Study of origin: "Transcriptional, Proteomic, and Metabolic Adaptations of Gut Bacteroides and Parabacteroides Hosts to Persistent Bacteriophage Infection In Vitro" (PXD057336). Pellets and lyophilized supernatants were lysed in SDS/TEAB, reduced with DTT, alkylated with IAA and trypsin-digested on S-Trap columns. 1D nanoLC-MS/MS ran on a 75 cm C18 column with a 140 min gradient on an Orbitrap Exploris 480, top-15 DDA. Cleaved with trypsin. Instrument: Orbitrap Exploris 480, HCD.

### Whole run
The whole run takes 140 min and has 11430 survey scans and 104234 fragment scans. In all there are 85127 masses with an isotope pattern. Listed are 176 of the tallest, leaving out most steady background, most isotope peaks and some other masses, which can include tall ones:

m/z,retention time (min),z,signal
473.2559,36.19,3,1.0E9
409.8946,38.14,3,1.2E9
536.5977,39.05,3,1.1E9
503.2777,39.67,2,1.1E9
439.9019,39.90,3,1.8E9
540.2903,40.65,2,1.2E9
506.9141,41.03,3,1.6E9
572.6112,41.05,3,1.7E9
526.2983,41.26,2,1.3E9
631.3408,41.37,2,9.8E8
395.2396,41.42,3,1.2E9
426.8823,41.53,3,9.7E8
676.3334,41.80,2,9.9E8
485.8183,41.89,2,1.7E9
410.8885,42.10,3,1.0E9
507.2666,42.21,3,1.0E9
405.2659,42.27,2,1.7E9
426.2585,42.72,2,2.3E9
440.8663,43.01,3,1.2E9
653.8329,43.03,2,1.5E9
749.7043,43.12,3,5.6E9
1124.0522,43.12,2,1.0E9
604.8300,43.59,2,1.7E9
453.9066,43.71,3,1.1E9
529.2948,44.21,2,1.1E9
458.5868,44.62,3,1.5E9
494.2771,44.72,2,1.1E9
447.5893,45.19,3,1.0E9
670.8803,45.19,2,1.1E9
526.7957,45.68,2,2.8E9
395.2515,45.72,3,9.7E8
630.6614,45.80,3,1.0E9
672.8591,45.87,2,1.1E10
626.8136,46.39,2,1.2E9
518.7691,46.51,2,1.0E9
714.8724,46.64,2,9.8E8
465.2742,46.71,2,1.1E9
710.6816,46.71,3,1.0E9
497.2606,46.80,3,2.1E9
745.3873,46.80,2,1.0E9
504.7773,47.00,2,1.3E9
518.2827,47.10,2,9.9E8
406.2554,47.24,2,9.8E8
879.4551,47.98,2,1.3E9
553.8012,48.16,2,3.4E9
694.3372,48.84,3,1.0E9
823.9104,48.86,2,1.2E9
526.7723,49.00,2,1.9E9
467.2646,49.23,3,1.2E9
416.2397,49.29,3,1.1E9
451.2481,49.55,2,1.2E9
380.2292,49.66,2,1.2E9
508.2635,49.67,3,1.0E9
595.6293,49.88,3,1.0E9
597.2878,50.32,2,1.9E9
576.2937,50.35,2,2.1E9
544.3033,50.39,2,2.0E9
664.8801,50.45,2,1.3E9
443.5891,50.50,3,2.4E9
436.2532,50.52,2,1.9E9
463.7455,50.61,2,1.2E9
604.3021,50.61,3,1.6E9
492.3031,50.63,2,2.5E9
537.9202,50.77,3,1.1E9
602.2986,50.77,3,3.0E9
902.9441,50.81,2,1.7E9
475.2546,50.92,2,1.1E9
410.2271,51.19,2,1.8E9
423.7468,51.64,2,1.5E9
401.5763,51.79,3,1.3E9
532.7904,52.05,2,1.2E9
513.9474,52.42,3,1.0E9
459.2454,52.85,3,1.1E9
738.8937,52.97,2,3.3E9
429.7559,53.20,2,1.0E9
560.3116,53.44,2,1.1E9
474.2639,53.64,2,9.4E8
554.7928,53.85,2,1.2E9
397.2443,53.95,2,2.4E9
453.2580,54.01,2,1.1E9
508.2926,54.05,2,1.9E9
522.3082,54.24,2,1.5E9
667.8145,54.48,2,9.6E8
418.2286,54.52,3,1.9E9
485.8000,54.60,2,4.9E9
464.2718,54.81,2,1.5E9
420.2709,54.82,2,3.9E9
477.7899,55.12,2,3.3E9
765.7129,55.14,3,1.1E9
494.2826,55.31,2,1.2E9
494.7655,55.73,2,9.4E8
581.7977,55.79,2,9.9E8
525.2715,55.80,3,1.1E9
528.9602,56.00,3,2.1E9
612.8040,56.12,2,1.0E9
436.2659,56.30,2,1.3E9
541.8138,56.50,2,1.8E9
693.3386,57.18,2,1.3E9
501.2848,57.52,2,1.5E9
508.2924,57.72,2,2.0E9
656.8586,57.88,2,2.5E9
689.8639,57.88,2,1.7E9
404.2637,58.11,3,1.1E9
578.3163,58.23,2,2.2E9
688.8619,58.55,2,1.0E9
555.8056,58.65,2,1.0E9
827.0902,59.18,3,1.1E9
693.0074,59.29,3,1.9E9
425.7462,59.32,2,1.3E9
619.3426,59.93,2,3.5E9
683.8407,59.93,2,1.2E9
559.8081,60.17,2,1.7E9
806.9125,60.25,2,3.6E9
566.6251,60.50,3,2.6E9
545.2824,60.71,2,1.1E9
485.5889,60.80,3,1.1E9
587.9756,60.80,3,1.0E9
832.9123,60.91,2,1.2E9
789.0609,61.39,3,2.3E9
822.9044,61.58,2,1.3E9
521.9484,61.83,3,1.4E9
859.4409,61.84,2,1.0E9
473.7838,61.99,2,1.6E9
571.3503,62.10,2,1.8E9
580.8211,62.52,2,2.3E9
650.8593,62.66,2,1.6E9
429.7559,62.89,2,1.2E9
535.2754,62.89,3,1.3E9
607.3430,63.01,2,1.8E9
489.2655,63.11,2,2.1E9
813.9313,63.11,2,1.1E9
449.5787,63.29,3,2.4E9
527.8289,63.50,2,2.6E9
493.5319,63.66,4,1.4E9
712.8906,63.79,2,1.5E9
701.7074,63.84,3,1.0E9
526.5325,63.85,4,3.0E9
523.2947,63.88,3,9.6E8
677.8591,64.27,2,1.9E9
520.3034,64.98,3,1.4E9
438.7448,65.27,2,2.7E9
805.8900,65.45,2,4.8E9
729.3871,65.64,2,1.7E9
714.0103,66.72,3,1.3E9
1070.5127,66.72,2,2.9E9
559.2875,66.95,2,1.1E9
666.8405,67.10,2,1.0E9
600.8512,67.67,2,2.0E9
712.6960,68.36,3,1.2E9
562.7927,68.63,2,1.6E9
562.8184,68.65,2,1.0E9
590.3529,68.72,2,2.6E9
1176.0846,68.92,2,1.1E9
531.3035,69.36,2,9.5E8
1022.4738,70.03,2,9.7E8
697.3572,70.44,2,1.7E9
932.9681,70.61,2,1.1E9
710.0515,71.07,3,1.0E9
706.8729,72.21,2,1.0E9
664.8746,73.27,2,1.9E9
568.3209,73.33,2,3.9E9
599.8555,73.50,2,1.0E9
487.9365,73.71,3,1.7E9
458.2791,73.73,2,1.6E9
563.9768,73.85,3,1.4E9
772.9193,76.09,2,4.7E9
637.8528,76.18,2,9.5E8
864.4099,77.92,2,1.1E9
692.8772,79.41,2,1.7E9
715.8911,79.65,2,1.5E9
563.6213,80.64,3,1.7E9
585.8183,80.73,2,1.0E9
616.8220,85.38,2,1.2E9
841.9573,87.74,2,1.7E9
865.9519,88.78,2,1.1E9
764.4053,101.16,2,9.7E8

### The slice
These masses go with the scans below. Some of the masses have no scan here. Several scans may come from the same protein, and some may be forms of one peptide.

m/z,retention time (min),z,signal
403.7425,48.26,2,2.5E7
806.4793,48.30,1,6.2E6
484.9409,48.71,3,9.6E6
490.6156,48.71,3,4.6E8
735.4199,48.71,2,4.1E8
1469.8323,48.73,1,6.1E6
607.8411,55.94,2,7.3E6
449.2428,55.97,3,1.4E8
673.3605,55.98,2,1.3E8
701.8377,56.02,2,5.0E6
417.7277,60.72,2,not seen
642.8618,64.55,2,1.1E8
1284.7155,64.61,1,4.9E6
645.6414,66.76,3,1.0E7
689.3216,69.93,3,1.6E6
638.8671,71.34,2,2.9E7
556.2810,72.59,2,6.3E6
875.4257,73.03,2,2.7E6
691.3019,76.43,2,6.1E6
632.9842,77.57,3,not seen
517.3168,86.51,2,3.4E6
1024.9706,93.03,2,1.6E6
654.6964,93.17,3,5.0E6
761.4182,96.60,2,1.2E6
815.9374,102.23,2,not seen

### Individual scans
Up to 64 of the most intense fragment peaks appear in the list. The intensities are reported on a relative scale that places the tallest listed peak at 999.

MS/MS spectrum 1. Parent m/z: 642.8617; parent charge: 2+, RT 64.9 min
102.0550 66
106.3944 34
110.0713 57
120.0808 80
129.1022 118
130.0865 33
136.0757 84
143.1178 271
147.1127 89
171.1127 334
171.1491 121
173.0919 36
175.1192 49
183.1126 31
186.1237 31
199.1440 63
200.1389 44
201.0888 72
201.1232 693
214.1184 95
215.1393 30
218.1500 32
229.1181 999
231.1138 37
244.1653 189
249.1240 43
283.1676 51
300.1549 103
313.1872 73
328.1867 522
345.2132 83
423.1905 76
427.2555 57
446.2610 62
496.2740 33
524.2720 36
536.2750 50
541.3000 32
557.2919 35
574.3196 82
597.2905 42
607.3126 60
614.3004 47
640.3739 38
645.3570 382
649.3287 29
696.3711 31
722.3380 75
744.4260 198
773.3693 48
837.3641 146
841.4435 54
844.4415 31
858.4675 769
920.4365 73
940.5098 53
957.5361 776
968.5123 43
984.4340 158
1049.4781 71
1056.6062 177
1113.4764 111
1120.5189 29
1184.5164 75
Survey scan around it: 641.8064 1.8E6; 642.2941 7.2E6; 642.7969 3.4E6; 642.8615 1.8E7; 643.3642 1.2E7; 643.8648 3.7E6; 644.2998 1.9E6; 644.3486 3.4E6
Best hit: DLVVNVAQTTPK
Certainty: 0.99
Other possibilities: none close
Assigned peaks:
m/z 129.1022: y(1)-H2O
m/z 130.0865: y(1)-NH3
m/z 147.1127: y(1)
m/z 171.1491: int(VV-CO)
m/z 186.1237: int(VN-CO)
m/z 199.1440: int(VV)
m/z 201.1232: a(2)
m/z 214.1184: int(VN)
m/z 229.1181: b(2)
m/z 244.1653: y(2)
m/z 313.1872: int(VVN)
m/z 328.1867: b(3)
m/z 345.2132: y(3)
m/z 427.2555: b(4)
m/z 446.2610: y(4)
m/z 524.2720: b(5)-NH3
m/z 541.3000: b(5)
m/z 557.2919: y(5)-NH3
m/z 574.3196: y(5)
m/z 645.3570: y(6)
m/z 744.4260: y(7)
m/z 841.4435: y(8)-NH3
m/z 858.4675: y(8)
m/z 940.5098: b(9)
m/z 957.5361: y(9)
m/z 1056.6062: y(10)
Probable co-eluting peptide: VAEFDDALM[Oxidation]EK (2+, m/z 642.29): b(2) 171.1127, b(3) 300.1549, y(3) 423.1905, y(4) 536.2750, y(5) 607.3126, y(6) 722.3380, y(7) 837.3641, y(8) 984.4340, y(9) 1113.4764, y(10) 1184.5164

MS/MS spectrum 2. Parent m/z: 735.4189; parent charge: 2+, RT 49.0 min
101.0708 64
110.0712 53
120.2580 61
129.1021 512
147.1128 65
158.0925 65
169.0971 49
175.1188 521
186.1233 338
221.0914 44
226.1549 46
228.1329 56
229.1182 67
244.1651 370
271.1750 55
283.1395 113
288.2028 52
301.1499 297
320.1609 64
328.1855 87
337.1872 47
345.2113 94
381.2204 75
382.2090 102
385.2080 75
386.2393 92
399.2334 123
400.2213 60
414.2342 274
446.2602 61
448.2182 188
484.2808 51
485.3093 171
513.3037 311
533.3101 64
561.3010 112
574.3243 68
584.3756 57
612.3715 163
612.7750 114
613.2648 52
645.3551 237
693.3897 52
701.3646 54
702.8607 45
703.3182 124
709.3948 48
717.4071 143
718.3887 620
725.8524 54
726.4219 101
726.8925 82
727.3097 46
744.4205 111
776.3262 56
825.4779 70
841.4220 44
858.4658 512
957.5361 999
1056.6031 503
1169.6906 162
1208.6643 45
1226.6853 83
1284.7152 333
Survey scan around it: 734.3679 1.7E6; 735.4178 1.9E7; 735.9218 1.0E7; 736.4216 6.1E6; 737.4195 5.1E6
Against scan 1, the neutral mass is about 185.11 Da heavier. The peaks in common include that scan's y(3), y(4), y(5), y(6), y(7), y(8), y(9) and y(10). Shifted by that mass: scan 1's b(2) to 414.2342 (b(4) here), b(3) to 513.3037 (b(5) here), b(4) to 612.3715 (b(6) here).
Best hit: GKDLVVNVAQTTPK
Certainty: 0.99
Other possibilities: none close
Assigned peaks:
m/z 101.0708: immonium Q
m/z 129.1021: y(1)-H2O
m/z 147.1128: y(1)
m/z 169.0971: b(2)-NH3
m/z 186.1233: b(2)
m/z 226.1549: y(2)-H2O
m/z 229.1182: int(DL)
m/z 244.1651: y(2)
m/z 283.1395: b(3)-H2O
m/z 301.1499: b(3)
m/z 328.1855: y(3)-NH3
m/z 345.2113: y(3)
m/z 386.2393: a(4)
m/z 400.2213: int(VAQT)
m/z 414.2342: b(4)
m/z 446.2602: y(4)
m/z 485.3093: a(5)
m/z 513.3037: b(5)
m/z 574.3243: y(5)
m/z 584.3756: a(6)
m/z 612.3715: b(6)
m/z 645.3551: y(6)
m/z 744.4205: y(7)
m/z 825.4779: b(8)
m/z 858.4658: y(8)
m/z 957.5361: y(9)
m/z 1056.6031: y(10)
m/z 1169.6906: y(11)
m/z 1208.6643: b(12)-H2O
m/z 1284.7152: y(12)

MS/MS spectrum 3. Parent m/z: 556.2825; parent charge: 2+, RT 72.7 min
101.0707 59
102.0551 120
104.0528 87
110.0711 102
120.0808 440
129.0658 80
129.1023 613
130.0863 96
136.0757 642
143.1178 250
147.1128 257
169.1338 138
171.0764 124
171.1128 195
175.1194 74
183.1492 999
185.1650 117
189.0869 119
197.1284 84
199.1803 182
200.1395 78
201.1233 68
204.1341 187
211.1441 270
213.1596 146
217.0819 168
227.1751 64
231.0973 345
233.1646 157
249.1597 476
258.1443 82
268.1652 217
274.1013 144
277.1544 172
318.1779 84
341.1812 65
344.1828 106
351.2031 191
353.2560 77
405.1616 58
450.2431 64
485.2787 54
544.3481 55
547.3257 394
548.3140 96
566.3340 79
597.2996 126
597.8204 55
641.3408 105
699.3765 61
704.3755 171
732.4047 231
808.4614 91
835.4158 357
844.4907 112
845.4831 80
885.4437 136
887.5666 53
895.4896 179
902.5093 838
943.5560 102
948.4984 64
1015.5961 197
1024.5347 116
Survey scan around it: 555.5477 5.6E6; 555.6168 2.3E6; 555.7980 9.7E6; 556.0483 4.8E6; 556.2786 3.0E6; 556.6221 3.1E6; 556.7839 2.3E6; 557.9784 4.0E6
Best hit: YLMC[Carbamidomethyl]LLNGK
Certainty: 0.90
Other possibilities: none close
Assigned peaks:
m/z 104.0528: immonium M
m/z 129.1023: y(1)-H2O
m/z 130.0863: y(1)-NH3
m/z 136.0757: immonium Y
m/z 147.1128: y(1)
m/z 204.1341: y(2)
m/z 249.1597: a(2)
m/z 277.1544: b(2)
m/z 318.1779: y(3)
m/z 405.1616: int(LMC[Carbamidomethyl])
m/z 544.3481: y(5)
m/z 704.3755: y(6)
m/z 835.4158: y(7)
m/z 948.4984: y(8)
Probable co-eluting peptide: TDGLSGLESGFTKLDK (3+, m/z 556.62): b(2) 217.0819, b(3) 274.1013, y(7) 808.4614, y(8) 895.4896, y(9) 1024.5347

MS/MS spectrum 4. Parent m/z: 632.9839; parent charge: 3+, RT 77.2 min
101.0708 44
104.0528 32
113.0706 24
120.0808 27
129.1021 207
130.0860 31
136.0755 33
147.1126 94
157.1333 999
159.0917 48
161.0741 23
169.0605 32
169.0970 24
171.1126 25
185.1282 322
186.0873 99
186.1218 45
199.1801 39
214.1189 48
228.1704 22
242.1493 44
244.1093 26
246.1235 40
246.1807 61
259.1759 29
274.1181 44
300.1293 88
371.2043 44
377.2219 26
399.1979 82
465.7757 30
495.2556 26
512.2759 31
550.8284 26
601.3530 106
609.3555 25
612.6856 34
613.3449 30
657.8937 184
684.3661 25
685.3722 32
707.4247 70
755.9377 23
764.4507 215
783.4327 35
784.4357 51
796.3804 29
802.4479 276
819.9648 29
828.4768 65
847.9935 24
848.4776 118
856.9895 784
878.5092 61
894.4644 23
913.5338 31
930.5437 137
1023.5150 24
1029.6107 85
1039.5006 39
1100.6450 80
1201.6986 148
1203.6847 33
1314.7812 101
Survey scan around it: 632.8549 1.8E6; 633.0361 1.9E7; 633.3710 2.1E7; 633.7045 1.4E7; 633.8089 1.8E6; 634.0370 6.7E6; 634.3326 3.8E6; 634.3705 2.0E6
Best hit: GMDLGTGKDLIDYTVNGK
Certainty: 0.60
Other possibilities: none close
Assigned peaks:
m/z 104.0528: immonium M
m/z 129.1021: y(1)-H2O
m/z 130.0860: y(1)-NH3
m/z 136.0755: immonium Y
m/z 147.1126: y(1)
m/z 161.0741: a(2)
m/z 186.1218: y(2)-H2O
m/z 796.3804: y(7)
Probable co-eluting peptide: AIGQNVLTAVKPSQLMVK (3+, m/z 633.04): b(2) 185.1282, b(3) 242.1493, y(2) 246.1807, y(3) 377.2219, y(7) 802.4479, y(8) 930.5437, y(9) 1029.6107, y(10) 1100.6450, y(11) 1201.6986, y(12) 1314.7812

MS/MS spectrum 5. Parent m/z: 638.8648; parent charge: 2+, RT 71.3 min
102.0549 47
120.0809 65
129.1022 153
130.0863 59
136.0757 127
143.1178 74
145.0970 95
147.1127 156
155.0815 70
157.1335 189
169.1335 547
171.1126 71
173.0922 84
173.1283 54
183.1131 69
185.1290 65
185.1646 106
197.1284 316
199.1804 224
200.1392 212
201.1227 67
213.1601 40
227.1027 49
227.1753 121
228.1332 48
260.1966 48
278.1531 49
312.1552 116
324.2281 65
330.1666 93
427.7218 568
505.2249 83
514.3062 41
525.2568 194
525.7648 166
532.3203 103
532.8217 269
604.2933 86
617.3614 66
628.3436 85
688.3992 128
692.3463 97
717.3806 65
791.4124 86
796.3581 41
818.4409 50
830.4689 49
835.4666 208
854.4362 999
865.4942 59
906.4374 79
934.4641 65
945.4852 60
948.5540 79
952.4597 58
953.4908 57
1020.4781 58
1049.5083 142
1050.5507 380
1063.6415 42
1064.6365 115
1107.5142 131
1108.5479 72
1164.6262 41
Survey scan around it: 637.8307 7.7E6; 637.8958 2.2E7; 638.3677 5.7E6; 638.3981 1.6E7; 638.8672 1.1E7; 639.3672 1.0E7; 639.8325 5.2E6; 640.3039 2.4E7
Best hit: LLPVPENPELR
Certainty: 0.99
Other possibilities: none close
Assigned peaks:
m/z 102.0549: immonium E
m/z 199.1804: a(2)
m/z 227.1753: b(2)
m/z 324.2281: b(3)
m/z 427.7218: y(7)++
m/z 628.3436: y(5)
m/z 854.4362: y(7)
m/z 1050.5507: y(9)
Probable co-eluting peptide: LSELFATQQLK (2+, m/z 639.36): y(1) 147.1127, b(2) 201.1227, y(2) 260.1966, b(3) 330.1666, y(5) 617.3614, y(6) 688.3992, y(7) 835.4666, y(8) 948.5540, y(10) 1164.6262

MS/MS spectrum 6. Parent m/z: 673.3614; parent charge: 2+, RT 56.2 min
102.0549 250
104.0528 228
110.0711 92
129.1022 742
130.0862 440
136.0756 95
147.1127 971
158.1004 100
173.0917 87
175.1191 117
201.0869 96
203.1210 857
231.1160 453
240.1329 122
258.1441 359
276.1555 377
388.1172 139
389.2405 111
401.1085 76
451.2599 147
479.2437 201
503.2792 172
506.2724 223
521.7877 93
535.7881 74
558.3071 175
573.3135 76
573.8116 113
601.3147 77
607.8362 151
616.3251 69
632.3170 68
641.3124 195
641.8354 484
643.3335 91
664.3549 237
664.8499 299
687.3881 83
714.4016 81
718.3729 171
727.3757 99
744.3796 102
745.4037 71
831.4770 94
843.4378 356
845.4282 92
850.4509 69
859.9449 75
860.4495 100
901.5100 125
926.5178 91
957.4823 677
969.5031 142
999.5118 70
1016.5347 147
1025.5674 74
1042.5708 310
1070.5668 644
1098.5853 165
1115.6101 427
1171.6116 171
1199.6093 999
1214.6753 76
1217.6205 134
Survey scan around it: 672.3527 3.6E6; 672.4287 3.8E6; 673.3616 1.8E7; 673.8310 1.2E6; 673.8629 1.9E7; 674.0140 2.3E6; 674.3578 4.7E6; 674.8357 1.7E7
Best hit: MVVDRLENLEK
Certainty: 0.99
Other possibilities: none close
Assigned peaks:
m/z 102.0549: immonium E
m/z 104.0528: immonium M
m/z 129.1022: y(1)-H2O
m/z 130.0862: y(1)-NH3
m/z 147.1127: y(1)
m/z 203.1210: a(2)
m/z 231.1160: b(2)
m/z 258.1441: y(2)-H2O
m/z 276.1555: y(2)
m/z 389.2405: y(3)
m/z 451.2599: y(7)++
m/z 479.2437: b(8)++
m/z 503.2792: y(4)
m/z 535.7881: b(9)++
m/z 558.3071: y(9)++
m/z 573.3135: a(5)
m/z 601.3147: b(5)
m/z 607.8362: y(10)++
m/z 632.3170: y(5)
m/z 664.3549: precursor-H2O++
m/z 664.8499: precursor-NH3++
m/z 714.4016: b(6)
m/z 745.4037: y(6)
m/z 843.4378: b(7)
m/z 901.5100: y(7)
m/z 957.4823: b(8)
m/z 999.5118: y(8)-NH3
m/z 1016.5347: y(8)
m/z 1042.5708: a(9)
m/z 1070.5668: b(9)
m/z 1098.5853: y(9)-NH3
m/z 1115.6101: y(9)
m/z 1171.6116: a(10)
m/z 1199.6093: b(10)
m/z 1214.6753: y(10)

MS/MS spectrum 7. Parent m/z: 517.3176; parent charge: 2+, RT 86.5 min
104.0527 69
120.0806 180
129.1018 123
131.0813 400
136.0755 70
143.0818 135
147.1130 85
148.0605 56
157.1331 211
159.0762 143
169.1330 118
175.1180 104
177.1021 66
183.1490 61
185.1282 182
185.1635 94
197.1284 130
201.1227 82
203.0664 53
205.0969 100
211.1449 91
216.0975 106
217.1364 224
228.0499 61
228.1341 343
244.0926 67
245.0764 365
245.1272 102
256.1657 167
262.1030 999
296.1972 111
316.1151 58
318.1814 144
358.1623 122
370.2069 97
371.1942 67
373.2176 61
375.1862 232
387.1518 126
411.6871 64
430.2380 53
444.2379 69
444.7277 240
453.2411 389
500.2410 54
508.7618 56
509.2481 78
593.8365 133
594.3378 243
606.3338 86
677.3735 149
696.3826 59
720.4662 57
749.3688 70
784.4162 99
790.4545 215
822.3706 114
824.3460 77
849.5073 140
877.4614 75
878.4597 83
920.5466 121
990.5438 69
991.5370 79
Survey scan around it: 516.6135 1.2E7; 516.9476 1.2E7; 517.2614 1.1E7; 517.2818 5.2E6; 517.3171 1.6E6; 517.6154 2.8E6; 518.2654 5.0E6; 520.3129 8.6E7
Best hit: LAESLLFLK
Certainty: 0.65
Other possibilities: LAESLIFLK, 0.25
Assigned peaks, taking the likeliest candidate:
m/z 120.0806: immonium F
m/z 129.1018: y(1)-H2O
m/z 147.1130: y(1)
m/z 157.1331: a(2)
m/z 185.1282: b(2)
m/z 720.4662: y(6)
m/z 849.5073: y(7)
m/z 920.5466: y(8)

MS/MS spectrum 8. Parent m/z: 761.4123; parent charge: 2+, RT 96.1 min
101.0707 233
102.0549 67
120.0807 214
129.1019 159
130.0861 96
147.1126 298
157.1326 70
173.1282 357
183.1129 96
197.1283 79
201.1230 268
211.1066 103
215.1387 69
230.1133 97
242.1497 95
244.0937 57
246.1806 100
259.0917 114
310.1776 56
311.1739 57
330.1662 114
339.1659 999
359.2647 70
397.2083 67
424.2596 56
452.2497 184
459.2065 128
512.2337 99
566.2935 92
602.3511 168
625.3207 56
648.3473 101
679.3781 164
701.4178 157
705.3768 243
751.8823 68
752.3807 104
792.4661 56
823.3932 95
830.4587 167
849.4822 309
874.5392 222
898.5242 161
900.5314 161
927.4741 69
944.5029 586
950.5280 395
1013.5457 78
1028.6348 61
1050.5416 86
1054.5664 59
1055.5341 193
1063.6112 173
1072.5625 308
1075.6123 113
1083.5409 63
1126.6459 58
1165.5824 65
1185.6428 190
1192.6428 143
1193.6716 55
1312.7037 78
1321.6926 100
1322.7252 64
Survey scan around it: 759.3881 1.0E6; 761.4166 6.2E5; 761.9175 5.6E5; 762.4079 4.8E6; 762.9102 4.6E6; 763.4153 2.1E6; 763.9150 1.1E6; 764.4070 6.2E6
Best hit: SLEELTGILQQYK
Certainty: 0.99
Other possibilities: none close
Assigned peaks:
m/z 101.0707: immonium Q
m/z 102.0549: immonium E
m/z 129.1019: y(1)-H2O
m/z 130.0861: y(1)-NH3
m/z 147.1126: y(1)
m/z 173.1282: a(2)
m/z 183.1129: b(2)-H2O
m/z 201.1230: b(2)
m/z 310.1776: y(2)
m/z 330.1662: b(3)
m/z 459.2065: b(4)
m/z 566.2935: y(4)
m/z 679.3781: y(5)
m/z 792.4661: y(6)
m/z 849.4822: y(7)
m/z 950.5280: y(8)
m/z 1063.6112: y(9)
m/z 1192.6428: y(10)
m/z 1321.6926: y(11)
Probable co-eluting peptide: LPGELDPEIVELAK (2+, m/z 761.92): b(4) 397.2083, b(6) 625.3207, y(8) 898.5242, y(9) 1013.5457, y(12) 1312.7037

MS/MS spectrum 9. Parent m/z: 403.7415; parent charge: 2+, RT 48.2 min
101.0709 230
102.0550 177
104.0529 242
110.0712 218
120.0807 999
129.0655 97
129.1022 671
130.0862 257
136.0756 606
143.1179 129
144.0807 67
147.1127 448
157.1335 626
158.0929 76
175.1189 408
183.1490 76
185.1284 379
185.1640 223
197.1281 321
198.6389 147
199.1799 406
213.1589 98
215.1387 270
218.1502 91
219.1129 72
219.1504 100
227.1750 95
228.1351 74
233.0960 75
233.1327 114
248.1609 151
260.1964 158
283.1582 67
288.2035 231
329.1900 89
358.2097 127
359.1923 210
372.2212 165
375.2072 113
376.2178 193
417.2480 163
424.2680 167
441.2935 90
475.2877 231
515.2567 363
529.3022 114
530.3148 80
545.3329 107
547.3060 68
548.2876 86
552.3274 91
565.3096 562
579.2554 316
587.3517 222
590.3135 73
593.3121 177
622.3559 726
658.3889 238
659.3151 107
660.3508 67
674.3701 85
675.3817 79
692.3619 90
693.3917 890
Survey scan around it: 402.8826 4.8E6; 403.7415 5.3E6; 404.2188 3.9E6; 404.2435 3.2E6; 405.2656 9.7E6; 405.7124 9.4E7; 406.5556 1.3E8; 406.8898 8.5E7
Best hit: IAFVQTK
Certainty: 0.99
Other possibilities: none close
Assigned peaks:
m/z 101.0709: immonium Q
m/z 120.0807: immonium F
m/z 129.1022: y(1)-H2O
m/z 130.0862: y(1)-NH3
m/z 147.1127: y(1)
m/z 157.1335: a(2)
m/z 185.1284: b(2)
m/z 248.1609: y(2)
m/z 358.2097: y(3)-H2O
m/z 359.1923: y(3)-NH3
m/z 376.2178: y(3)
m/z 475.2877: y(4)
m/z 622.3559: y(5)
m/z 675.3817: y(6)-H2O
m/z 693.3917: y(6)
Probable co-eluting peptide: GRPIQAGIELR (3+, m/z 403.91): y(1) 175.1189, y(2) 288.2035, y(3) 417.2480, b(4) 424.2680, b(5) 552.3274, y(5) 587.3517, y(6) 658.3889

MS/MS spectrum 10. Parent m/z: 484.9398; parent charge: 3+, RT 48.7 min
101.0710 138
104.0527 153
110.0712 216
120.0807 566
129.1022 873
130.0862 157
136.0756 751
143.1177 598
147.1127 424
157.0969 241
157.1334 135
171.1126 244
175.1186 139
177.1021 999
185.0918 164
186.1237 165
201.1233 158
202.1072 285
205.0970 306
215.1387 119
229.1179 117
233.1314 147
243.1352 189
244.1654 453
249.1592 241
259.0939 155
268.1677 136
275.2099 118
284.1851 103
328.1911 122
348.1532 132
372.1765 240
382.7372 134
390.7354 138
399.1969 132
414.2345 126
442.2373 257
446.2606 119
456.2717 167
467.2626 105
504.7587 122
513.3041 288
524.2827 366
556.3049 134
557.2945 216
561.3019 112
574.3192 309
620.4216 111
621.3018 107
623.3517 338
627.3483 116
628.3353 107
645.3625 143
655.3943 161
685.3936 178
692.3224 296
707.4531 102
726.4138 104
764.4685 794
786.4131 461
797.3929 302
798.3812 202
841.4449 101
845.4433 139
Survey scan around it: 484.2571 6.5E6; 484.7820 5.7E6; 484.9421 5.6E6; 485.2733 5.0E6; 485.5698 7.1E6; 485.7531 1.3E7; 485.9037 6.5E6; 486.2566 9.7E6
Relative to scan 2, this peptide measures about 17.03 Da lighter. Shared peaks include that scan's b(2), b(4), b(5), y(1), y(2), y(4), y(5) and y(6). Moved by the same mass: that scan's y(8) to 841.4449.
Best hit: GKDLVVN[Ammonia-loss]VAQTTPK
Certainty: 0.60
Other possibilities: none close
Assigned peaks:
m/z 101.0710: immonium Q
m/z 129.1022: y(1)-H2O
m/z 130.0862: y(1)-NH3
m/z 147.1127: y(1)
m/z 186.1237: b(2)
m/z 244.1654: y(2)
m/z 414.2345: b(4)
m/z 446.2606: y(4)
m/z 513.3041: b(5)
m/z 556.3049: y(5)-H2O
m/z 557.2945: y(5)-NH3
m/z 574.3192: y(5)
m/z 627.3483: y(6)-H2O
m/z 628.3353: y(6)-NH3
m/z 645.3625: y(6)
m/z 726.4138: y(7)-H2O
m/z 841.4449: y(8)

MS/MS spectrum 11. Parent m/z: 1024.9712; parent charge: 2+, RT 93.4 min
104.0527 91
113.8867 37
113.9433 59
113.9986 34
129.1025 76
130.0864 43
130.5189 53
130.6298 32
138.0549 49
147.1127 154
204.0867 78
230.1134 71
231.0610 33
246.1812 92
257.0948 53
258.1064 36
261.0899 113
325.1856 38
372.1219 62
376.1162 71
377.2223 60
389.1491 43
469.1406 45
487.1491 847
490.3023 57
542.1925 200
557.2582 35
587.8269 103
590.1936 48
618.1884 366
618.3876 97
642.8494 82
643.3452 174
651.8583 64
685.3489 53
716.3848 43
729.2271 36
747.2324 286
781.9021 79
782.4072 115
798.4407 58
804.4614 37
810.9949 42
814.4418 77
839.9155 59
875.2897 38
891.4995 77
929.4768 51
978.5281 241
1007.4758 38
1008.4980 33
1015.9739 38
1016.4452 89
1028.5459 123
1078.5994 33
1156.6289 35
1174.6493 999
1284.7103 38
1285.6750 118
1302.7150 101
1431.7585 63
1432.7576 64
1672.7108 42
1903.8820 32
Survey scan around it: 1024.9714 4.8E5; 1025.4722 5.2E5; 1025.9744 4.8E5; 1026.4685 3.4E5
Best hit: C[Pyro-carbamidomethyl]LDDMEQPVSSADKLMVK
Certainty: 0.75
Other possibilities: none close
Assigned peaks:
m/z 104.0527: immonium M
m/z 129.1025: y(1)-H2O
m/z 130.0864: y(1)-NH3
m/z 147.1127: y(1)
m/z 230.1134: int(EQ-CO)
m/z 231.0610: int(DD)
m/z 246.1812: y(2)
m/z 257.0948: b(2)
m/z 258.1064: int(EQ)
m/z 261.0899: int(ME)
m/z 325.1856: int(QPV)
m/z 372.1219: b(3)
m/z 376.1162: int(DME)
m/z 377.2223: y(3)
m/z 389.1491: int(MEQ)
m/z 469.1406: b(4)-H2O
m/z 487.1491: b(4)
m/z 490.3023: y(4)
m/z 557.2582: int(PVSSAD)
m/z 587.8269: y(11)++
m/z 590.1936: a(5)
m/z 618.1884: b(5)
m/z 642.8494: y(12)-H2O++
m/z 643.3452: y(12)-NH3++
m/z 651.8583: y(12)++
m/z 716.3848: y(13)++
m/z 729.2271: b(6)-H2O
m/z 747.2324: b(6)
m/z 781.9021: y(14)++
m/z 782.4072: y(14)++ M+1
m/z 804.4614: y(7)
m/z 875.2897: b(7)
m/z 891.4995: y(8)
m/z 978.5281: y(9)
m/z 1015.9739: precursor-H2O++
m/z 1016.4452: precursor-NH3++
m/z 1156.6289: y(11)-H2O
m/z 1174.6493: y(11)
m/z 1284.7103: y(12)-H2O
m/z 1285.6750: y(12)-NH3
m/z 1302.7150: y(12)
m/z 1431.7585: y(13)
m/z 1432.7576: y(13) M+1
m/z 1672.7108: b(15)

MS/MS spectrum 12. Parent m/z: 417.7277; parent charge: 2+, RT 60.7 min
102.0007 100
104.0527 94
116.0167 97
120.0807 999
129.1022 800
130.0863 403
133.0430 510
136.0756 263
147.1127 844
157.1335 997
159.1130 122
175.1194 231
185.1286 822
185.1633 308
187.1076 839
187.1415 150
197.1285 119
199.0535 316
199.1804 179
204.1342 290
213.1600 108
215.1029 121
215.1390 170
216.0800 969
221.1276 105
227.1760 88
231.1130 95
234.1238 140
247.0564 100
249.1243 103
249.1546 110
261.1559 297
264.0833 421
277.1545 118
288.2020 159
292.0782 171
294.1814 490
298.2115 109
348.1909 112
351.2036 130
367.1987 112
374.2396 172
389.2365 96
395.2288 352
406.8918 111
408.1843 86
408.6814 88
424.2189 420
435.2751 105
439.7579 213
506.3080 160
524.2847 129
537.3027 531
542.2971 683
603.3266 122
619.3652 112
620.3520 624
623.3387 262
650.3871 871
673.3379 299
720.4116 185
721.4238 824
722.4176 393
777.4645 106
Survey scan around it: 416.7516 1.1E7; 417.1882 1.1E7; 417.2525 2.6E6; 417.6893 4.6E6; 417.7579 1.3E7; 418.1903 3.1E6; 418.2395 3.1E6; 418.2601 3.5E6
Best hit: unidentified

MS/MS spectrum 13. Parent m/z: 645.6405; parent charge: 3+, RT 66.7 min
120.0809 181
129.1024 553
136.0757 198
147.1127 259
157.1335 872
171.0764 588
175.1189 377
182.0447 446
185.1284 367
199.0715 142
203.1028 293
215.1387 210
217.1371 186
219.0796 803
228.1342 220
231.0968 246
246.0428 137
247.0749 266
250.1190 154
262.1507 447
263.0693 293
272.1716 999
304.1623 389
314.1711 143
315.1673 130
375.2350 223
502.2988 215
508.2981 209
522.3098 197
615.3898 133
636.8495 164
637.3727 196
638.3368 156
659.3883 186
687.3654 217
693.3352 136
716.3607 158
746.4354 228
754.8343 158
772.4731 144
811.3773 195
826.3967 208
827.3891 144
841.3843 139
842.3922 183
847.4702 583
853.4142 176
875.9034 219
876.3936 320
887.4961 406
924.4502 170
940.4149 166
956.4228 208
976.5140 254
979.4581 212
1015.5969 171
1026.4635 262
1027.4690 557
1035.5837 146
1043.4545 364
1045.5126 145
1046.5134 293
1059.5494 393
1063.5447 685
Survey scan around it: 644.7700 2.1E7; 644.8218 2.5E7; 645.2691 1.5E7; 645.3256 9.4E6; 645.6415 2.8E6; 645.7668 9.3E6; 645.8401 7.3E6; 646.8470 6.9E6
Best hit: AIEIEEYYAHTPVDER
Certainty: 0.99
Other possibilities: none close
Assigned peaks:
m/z 136.0757: immonium Y
m/z 157.1335: a(2)
m/z 175.1189: y(1)
m/z 185.1284: b(2)
m/z 304.1623: y(2)
m/z 314.1711: b(3)
m/z 716.3607: y(6)
m/z 754.8343: y(12)++
m/z 811.3773: y(13)++
m/z 853.4142: y(7)
m/z 875.9034: y(14)++
m/z 924.4502: y(8)
Probable co-eluting peptide: GGISETMLNQIK (2+, m/z 645.84): y(1) 147.1127, b(3) 228.1342, b(4) 315.1673, y(4) 502.2988, y(7) 847.4702, y(8) 976.5140, y(9) 1063.5447

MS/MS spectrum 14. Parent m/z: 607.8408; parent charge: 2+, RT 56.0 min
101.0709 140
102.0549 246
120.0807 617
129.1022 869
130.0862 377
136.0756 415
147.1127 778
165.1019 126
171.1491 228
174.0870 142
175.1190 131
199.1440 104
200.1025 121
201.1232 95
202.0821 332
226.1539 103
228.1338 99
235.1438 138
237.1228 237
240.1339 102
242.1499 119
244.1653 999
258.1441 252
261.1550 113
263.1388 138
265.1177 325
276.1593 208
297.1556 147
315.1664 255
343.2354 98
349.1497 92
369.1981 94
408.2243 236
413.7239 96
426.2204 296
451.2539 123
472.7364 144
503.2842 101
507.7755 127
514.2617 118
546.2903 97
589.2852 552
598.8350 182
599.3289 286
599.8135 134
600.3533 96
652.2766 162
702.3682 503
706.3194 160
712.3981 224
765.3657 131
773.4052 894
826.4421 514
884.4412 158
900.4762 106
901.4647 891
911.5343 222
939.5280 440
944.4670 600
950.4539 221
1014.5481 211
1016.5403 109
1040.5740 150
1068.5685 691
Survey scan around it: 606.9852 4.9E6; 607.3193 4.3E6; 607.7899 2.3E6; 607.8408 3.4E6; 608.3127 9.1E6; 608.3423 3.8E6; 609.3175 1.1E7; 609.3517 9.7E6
Compared with scan 6, the neutral mass is about 131.04 Da lighter. The peaks in common include scan 6's y(1), y(2), y(4), y(7)++ and y(8). Moved by the same mass, divided by the ion's charge: that scan's b(7) to 712.3981 (b(6) here), b(8) to 826.4421 (b(7) here), b(8)++ to 413.7239 (b(7)++ here), b(9) to 939.5280 (b(8) here), b(10) to 1068.5685 (b(9) here).
Best hit: VVDRLENLEK
Certainty: 0.99
Other possibilities: none close
Assigned peaks:
m/z 102.0549: immonium E
m/z 129.1022: y(1)-H2O
m/z 130.0862: y(1)-NH3
m/z 147.1127: y(1)
m/z 171.1491: a(2)
m/z 199.1440: b(2)
m/z 258.1441: y(2)-H2O
m/z 276.1593: y(2)
m/z 413.7239: b(7)++
m/z 451.2539: y(7)++
m/z 503.2842: y(4)
m/z 514.2617: int(DRLE)
m/z 598.8350: precursor-H2O++
m/z 599.3289: precursor-NH3++
m/z 712.3981: b(6)
m/z 826.4421: b(7)
m/z 911.5343: a(8)
m/z 939.5280: b(8)
m/z 1016.5403: y(8)
m/z 1040.5740: a(9)
m/z 1068.5685: b(9)

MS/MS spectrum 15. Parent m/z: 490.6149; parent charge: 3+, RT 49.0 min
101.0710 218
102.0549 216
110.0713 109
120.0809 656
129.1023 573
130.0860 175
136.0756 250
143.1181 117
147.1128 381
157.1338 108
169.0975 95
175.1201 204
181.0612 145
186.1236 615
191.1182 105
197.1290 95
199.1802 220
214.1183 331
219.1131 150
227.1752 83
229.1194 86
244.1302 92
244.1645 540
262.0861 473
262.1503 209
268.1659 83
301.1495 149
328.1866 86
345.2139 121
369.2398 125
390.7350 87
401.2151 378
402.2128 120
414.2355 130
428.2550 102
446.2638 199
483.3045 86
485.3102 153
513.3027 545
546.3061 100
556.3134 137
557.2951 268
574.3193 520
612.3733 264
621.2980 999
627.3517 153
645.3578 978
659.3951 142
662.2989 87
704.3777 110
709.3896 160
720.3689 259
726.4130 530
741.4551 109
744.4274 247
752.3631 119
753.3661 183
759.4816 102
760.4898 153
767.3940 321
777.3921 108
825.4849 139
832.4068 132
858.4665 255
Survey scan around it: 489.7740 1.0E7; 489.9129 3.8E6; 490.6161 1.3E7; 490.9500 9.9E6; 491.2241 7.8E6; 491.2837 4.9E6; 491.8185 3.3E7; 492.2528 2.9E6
Same neutral mass as scan 2, at another charge and at about the same time. The peaks in common include that scan's y(1), y(2), y(3), y(4), y(5), y(6), y(7) and y(8).
Best hit: GKDLVVNVAQTTPK
Certainty: 0.99
Other possibilities: none close
Assigned peaks:
m/z 101.0710: immonium Q
m/z 129.1023: y(1)-H2O
m/z 130.0860: y(1)-NH3
m/z 147.1128: y(1)
m/z 169.0975: b(2)-NH3
m/z 186.1236: b(2)
m/z 214.1183: int(VN)
m/z 229.1194: int(DL)
m/z 244.1302: int(KD)
m/z 244.1645: y(2)
m/z 301.1495: b(3)
m/z 328.1866: y(3)-NH3
m/z 345.2139: y(3)
m/z 414.2355: b(4)
m/z 428.2550: y(4)-H2O
m/z 446.2638: y(4)
m/z 485.3102: a(5)
m/z 513.3027: b(5)
m/z 556.3134: y(5)-H2O
m/z 557.2951: y(5)-NH3
m/z 574.3193: y(5)
m/z 612.3733: b(6)
m/z 627.3517: y(6)-H2O
m/z 645.3578: y(6)
m/z 709.3896: b(7)-NH3
m/z 726.4130: b(7)
m/z 744.4274: y(7)
m/z 825.4849: b(8)
m/z 858.4665: y(8)

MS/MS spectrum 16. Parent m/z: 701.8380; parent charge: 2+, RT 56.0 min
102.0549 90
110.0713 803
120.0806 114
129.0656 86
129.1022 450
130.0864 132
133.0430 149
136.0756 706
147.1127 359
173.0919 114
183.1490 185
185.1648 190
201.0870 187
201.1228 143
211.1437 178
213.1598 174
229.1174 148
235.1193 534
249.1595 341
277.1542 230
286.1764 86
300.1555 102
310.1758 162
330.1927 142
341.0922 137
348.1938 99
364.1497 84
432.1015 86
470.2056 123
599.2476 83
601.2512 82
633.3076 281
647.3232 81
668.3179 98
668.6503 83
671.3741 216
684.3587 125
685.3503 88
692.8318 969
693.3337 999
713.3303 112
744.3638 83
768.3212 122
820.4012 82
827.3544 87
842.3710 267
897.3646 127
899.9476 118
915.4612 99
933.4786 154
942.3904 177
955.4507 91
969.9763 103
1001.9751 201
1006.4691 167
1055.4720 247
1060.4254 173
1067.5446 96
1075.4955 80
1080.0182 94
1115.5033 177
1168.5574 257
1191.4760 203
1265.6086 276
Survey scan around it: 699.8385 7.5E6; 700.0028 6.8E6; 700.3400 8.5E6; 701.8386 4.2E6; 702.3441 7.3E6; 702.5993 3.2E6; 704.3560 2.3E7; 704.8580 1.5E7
Best hit: HPLIDEVEC[Carbamidomethyl]YK
Certainty: 0.99
Other possibilities: none close
Assigned peaks:
m/z 102.0549: immonium E
m/z 110.0713: immonium H
m/z 129.1022: y(1)-H2O
m/z 130.0864: y(1)-NH3
m/z 133.0430: immonium C(cam)
m/z 136.0756: immonium Y
m/z 147.1127: y(1)
m/z 183.1490: int(PL-CO)
m/z 201.1228: int(ID-CO)
m/z 211.1437: int(PL)
m/z 229.1174: int(ID)
m/z 235.1193: b(2)
m/z 310.1758: y(2)
m/z 330.1927: b(3)-H2O
m/z 470.2056: y(3)
m/z 599.2476: y(4)
m/z 633.3076: y(10)++
m/z 692.8318: precursor-H2O++
m/z 693.3337: precursor-H2O++ M+1
m/z 827.3544: y(6)
m/z 915.4612: b(8)-H2O
m/z 942.3904: y(7)
m/z 1055.4720: y(8)
m/z 1075.4955: b(9)-H2O
m/z 1168.5574: y(9)
m/z 1265.6086: y(10)

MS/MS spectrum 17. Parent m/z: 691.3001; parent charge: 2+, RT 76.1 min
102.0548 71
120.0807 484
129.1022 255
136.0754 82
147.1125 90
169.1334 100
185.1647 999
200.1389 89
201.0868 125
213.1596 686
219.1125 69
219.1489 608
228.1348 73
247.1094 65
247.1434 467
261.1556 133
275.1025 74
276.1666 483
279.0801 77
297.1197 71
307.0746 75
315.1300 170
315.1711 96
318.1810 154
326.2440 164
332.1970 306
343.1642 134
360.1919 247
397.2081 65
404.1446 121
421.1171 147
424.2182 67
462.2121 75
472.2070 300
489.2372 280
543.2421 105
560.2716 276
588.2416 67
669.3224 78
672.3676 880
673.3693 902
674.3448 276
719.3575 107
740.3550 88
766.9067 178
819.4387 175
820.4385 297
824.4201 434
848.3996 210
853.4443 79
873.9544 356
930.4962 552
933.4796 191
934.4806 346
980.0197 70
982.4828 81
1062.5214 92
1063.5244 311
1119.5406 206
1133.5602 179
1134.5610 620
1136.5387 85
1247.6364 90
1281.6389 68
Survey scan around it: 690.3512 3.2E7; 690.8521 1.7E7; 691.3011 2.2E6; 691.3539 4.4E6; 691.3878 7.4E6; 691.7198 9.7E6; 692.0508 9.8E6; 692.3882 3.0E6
Best hit: unassigned
Some peaks fit a peptide that may have been co-isolated: LVLVDSVVKHELASSAYNK (3+, m/z 691.38): y(1) 147.1125, b(2) 213.1596, y(2) 261.1556, b(3) 326.2440, y(3) 424.2182, y(6) 669.3224, y(7) 740.3550, y(8) 853.4443, y(9) 982.4828, y(10) 1119.5406, y(11) 1247.6364

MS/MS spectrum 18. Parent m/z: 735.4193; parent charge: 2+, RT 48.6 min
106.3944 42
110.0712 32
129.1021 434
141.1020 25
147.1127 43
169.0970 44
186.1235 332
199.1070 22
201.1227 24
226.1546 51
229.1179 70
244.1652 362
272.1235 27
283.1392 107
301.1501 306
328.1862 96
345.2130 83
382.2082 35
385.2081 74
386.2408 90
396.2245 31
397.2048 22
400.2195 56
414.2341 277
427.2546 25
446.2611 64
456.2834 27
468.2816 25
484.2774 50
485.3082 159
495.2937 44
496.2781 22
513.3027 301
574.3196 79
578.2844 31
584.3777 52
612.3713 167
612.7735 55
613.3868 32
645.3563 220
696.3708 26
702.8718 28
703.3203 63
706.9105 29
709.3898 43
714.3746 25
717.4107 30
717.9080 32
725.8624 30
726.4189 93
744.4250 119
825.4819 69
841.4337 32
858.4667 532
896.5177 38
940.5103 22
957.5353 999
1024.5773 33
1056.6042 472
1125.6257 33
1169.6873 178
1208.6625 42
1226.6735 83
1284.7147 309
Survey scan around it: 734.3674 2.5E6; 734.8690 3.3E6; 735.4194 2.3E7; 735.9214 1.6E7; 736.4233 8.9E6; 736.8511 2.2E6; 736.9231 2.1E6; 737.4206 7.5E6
The same precursor as scan 2 and at about the same time. Recurring here: that scan's y(5), y(6), y(7), y(8), y(9), y(10), y(11) and y(12).
Best hit: GKDLVVNVAQTTPK
Certainty: 0.99
Other possibilities: none close
Assigned peaks:
m/z 129.1021: y(1)-H2O
m/z 147.1127: y(1)
m/z 169.0970: b(2)-NH3
m/z 186.1235: b(2)
m/z 199.1070: int(TP)
m/z 201.1227: int(DL-CO)
m/z 226.1546: y(2)-H2O
m/z 229.1179: int(DL)
m/z 244.1652: y(2)
m/z 283.1392: b(3)-H2O
m/z 301.1501: b(3)
m/z 328.1862: y(3)-NH3
m/z 345.2130: y(3)
m/z 386.2408: a(4)
m/z 396.2245: b(4)-H2O
m/z 397.2048: b(4)-NH3
m/z 400.2195: int(VAQT)
m/z 414.2341: b(4)
m/z 427.2546: int(DLVV)
m/z 446.2611: y(4)
m/z 456.2834: int(KDLV)
m/z 485.3082: a(5)
m/z 495.2937: b(5)-H2O
m/z 496.2781: b(5)-NH3
m/z 513.3027: b(5)
m/z 574.3196: y(5)
m/z 584.3777: a(6)
m/z 612.3713: b(6)
m/z 645.3563: y(6)
m/z 706.9105: y(13)++
m/z 709.3898: b(7)-NH3
m/z 726.4189: b(7)
m/z 744.4250: y(7)
m/z 825.4819: b(8)
m/z 841.4337: y(8)-NH3
m/z 858.4667: y(8)
m/z 896.5177: b(9)
m/z 940.5103: y(9)-NH3
m/z 957.5353: y(9)
m/z 1024.5773: b(10)
m/z 1056.6042: y(10)
m/z 1125.6257: b(11)
m/z 1169.6873: y(11)
m/z 1208.6625: b(12)-H2O
m/z 1226.6735: b(12)
m/z 1284.7147: y(12)

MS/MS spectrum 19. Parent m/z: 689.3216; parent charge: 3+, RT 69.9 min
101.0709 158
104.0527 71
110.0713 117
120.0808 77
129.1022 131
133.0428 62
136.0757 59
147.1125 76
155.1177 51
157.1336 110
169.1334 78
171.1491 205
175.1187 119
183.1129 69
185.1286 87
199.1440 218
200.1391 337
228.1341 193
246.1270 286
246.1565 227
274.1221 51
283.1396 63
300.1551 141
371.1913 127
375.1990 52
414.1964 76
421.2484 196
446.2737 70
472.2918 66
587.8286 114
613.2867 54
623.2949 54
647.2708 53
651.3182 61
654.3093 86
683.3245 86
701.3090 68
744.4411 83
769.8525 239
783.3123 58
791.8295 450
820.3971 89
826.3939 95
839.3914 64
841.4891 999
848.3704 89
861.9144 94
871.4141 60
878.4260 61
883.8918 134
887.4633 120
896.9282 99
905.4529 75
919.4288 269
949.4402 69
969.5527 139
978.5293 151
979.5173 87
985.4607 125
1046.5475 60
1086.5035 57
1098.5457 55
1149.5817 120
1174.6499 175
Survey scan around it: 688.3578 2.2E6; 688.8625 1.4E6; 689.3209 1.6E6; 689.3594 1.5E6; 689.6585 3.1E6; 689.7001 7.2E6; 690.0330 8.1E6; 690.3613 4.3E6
Best hit: C[Carbamidomethyl]LDDMEQPVSSADKLMVK
Certainty: 0.60
Other possibilities: none close
Assigned peaks:
m/z 101.0709: immonium Q
m/z 104.0527: immonium M
m/z 129.1022: y(1)-H2O
m/z 133.0428: a(1)
m/z 147.1125: y(1)
m/z 246.1270: a(2)
m/z 274.1221: b(2)
m/z 472.2918: y(4)-H2O
m/z 587.8286: y(11)++
m/z 683.3245: precursor-H2O+++
m/z 896.9282: y(16)++
m/z 978.5293: y(9)
m/z 1174.6499: y(11)
Probable co-eluting peptide: VVVDAGDSQNLQPGQIVTAR (3+, m/z 689.70): y(1) 175.1187, b(2) 199.1440, y(2) 246.1565, y(4) 446.2737, y(7) 744.4411, y(8) 841.4891, b(9) 871.4141, y(9) 969.5527, b(10) 985.4607, b(11) 1098.5457

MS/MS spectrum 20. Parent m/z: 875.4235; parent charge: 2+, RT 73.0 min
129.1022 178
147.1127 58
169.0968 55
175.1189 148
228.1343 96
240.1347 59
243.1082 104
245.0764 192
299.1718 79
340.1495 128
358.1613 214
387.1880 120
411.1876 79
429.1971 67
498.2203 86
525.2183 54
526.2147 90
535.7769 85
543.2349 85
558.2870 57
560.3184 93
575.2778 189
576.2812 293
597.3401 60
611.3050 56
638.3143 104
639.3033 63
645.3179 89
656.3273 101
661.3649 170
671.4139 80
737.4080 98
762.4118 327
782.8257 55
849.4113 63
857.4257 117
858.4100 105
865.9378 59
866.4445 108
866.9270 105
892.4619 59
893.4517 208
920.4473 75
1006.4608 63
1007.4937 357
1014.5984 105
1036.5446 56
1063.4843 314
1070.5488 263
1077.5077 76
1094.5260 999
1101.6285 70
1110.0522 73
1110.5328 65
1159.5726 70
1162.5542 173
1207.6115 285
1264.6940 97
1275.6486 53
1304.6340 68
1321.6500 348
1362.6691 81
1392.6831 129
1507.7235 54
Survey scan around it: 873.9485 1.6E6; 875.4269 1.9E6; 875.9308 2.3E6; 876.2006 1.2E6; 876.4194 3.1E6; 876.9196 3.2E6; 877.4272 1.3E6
Best hit: EDLANLSNMTTSNAIR
Certainty: 0.99
Other possibilities: none close
Assigned peaks:
m/z 175.1189: y(1)
m/z 228.1343: int(NL)
m/z 245.0764: b(2)
m/z 299.1718: int(LAN)
m/z 340.1495: b(3)-H2O
m/z 358.1613: b(3)
m/z 411.1876: b(4)-H2O
m/z 429.1971: b(4)
m/z 526.2147: b(5)-NH3
m/z 543.2349: b(5)
m/z 560.3184: y(5)
m/z 638.3143: b(6)-H2O
m/z 639.3033: b(6)-NH3
m/z 656.3273: b(6)
m/z 661.3649: y(6)
m/z 762.4118: y(7)
m/z 893.4517: y(8)
m/z 1007.4937: y(9)
m/z 1077.5077: y(10)-NH3
m/z 1094.5260: y(10)
m/z 1207.6115: y(11)
m/z 1304.6340: y(12)-NH3
m/z 1321.6500: y(12)
m/z 1392.6831: y(13)
Probable co-eluting peptide: NGAFSLVGGGDSVAC[Carbamidomethyl]VNK (2+, m/z 876.42): y(1) 147.1127, b(3) 243.1082, y(10) 1006.4608, y(11) 1063.4843, y(12) 1162.5542, y(14) 1362.6691

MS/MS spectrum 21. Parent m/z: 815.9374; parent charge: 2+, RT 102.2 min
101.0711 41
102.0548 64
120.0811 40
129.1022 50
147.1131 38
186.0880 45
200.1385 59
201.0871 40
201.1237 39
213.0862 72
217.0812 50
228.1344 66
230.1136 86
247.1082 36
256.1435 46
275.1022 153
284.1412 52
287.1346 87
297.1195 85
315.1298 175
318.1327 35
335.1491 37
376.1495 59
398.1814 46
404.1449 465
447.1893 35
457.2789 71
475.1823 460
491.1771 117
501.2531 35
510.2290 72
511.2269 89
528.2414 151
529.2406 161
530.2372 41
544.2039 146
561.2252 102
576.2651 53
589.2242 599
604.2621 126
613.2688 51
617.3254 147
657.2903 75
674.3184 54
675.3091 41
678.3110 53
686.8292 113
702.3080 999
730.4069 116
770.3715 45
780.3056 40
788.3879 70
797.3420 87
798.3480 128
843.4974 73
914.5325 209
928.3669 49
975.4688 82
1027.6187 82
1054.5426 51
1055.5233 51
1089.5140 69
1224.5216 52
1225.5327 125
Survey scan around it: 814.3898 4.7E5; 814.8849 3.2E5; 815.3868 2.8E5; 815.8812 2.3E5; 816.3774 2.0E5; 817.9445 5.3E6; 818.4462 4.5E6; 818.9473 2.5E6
Best hit: PDYDLIAILGPTASGK
Certainty: 0.99
Other possibilities: none close
Assigned peaks:
m/z 129.1022: y(1)-H2O
m/z 147.1131: y(1)
m/z 213.0862: b(2)
m/z 376.1495: b(3)
m/z 491.1771: b(4)
m/z 576.2651: a(5)
m/z 604.2621: b(5)
m/z 617.3254: y(7)
m/z 730.4069: y(8)
m/z 770.3715: b(7)-H2O
m/z 788.3879: b(7)
m/z 843.4974: y(9)
m/z 914.5325: y(10)
m/z 1027.6187: y(11)

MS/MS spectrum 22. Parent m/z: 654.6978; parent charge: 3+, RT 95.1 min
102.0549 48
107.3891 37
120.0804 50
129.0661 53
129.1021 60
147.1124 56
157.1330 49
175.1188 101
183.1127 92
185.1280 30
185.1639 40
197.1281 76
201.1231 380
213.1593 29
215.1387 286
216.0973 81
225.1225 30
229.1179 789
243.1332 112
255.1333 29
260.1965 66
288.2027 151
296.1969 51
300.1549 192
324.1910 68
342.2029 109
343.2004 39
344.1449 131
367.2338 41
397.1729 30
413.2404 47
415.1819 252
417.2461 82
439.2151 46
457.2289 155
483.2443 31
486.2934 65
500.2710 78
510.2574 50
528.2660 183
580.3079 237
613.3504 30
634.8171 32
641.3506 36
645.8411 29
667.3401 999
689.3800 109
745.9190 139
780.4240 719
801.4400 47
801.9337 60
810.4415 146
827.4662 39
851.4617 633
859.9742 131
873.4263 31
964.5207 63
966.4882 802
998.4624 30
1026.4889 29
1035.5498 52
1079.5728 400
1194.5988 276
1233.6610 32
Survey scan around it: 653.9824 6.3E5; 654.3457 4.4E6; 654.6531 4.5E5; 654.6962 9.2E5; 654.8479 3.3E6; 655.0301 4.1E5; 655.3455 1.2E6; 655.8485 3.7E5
Best hit: no confident match
Some peaks fit a peptide that may have been co-isolated: LDLDALSYELR (2+, m/z 654.34): y(1) 175.1188, b(2) 229.1179, y(2) 288.2027, b(3) 342.2029, y(3) 417.2461, b(4) 457.2289, b(5) 528.2660, y(4) 580.3079, b(6) 641.3506, y(5) 667.3401, y(6) 780.4240, y(7) 851.4617, y(8) 966.4882, y(9) 1079.5728, y(10) 1194.5988

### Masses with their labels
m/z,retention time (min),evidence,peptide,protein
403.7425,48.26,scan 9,IAFVQTK,tRNA dimethylallyltransferase (A0A6N2WKL8)
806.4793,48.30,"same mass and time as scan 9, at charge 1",IAFVQTK,tRNA dimethylallyltransferase (A0A6N2WKL8)
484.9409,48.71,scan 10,GKDLVVN[Ammonia-loss]VAQTTPK (uncertain),"Toxin-antitoxin biofilm protein TabA (A0A6N2TVZ4), if the peptide is right"
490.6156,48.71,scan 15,GKDLVVNVAQTTPK,Toxin-antitoxin biofilm protein TabA (A0A6N2TVZ4)
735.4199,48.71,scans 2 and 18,GKDLVVNVAQTTPK,Toxin-antitoxin biofilm protein TabA (A0A6N2TVZ4)
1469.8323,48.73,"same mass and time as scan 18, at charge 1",GKDLVVNVAQTTPK,Toxin-antitoxin biofilm protein TabA (A0A6N2TVZ4)
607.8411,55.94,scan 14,VVDRLENLEK,Toxin-antitoxin biofilm protein TabA (A0A6N2TVZ4)
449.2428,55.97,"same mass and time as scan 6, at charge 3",MVVDRLENLEK,Toxin-antitoxin biofilm protein TabA (A0A6N2TVZ4)
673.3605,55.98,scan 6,MVVDRLENLEK,Toxin-antitoxin biofilm protein TabA (A0A6N2TVZ4)
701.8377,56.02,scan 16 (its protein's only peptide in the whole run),HPLIDEVEC[Carbamidomethyl]YK,Cell division protein FtsQ (A0A414LE63) (rests on one peptide)
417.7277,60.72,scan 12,unknown,-
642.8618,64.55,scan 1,DLVVNVAQTTPK,Toxin-antitoxin biofilm protein TabA (A0A6N2TVZ4)
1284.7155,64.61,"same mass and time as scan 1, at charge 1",DLVVNVAQTTPK,Toxin-antitoxin biofilm protein TabA (A0A6N2TVZ4)
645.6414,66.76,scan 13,AIEIEEYYAHTPVDER,tRNA dimethylallyltransferase (A0A6N2WKL8)
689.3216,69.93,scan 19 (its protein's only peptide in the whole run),C[Carbamidomethyl]LDDMEQPVSSADKLMVK (uncertain),"DUF177 domain-containing protein (A0A3E4I6V7), if the peptide is right (rests on one peptide)"
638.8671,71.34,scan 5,LLPVPENPELR,tRNA dimethylallyltransferase (A0A6N2WKL8)
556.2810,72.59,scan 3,YLMC[Carbamidomethyl]LLNGK,Cyclic nucleotide-binding domain protein (A0A139LCA5)
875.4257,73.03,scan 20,EDLANLSNMTTSNAIR,Cyclic nucleotide-binding domain protein (A0A139LCA5)
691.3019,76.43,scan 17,unknown,-
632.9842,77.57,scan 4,GMDLGTGKDLIDYTVNGK (uncertain),"tRNA dimethylallyltransferase (A0A6N2WKL8), if the peptide is right"
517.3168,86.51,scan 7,LAESLLFLK (I or L uncertain),Cyclic nucleotide-binding domain protein (A0A139LCA5)
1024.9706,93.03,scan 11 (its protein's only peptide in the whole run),C[Pyro-carbamidomethyl]LDDMEQPVSSADKLMVK (uncertain),"DUF177 domain-containing protein (A0A3E4I6V7), if the peptide is right (rests on one peptide)"
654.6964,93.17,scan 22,unknown,-
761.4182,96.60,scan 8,SLEELTGILQQYK,tRNA dimethylallyltransferase (A0A6N2WKL8)
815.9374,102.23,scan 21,PDYDLIAILGPTASGK,tRNA dimethylallyltransferase (A0A6N2WKL8)

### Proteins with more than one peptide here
- Scans 1, 2, 6, 14, 15 and 18: 4 peptides of Toxin-antitoxin biofilm protein TabA (tabA_1, A0A6N2TVZ4, Bacteroides intestinalis). These scans cover residues 1-11 and 43-56 of its 148 residues. Scan 10 may belong here too.
- Scans 3, 7 and 20: 3 peptides of Cyclic nucleotide-binding domain protein (HMPREF2531_02654, A0A139LCA5, Bacteroides intestinalis). These scans cover residues 54-62, 158-166 and 185-200 of its 233 residues.
- Scans 5, 8, 9, 13 and 21: 5 peptides of tRNA dimethylallyltransferase (miaA_2, A0A6N2WKL8, Bacteroides intestinalis). These scans cover residues 2-17, 118-128, 135-147, 164-179 and 296-302 of its 306 residues. Scan 4 may belong here too.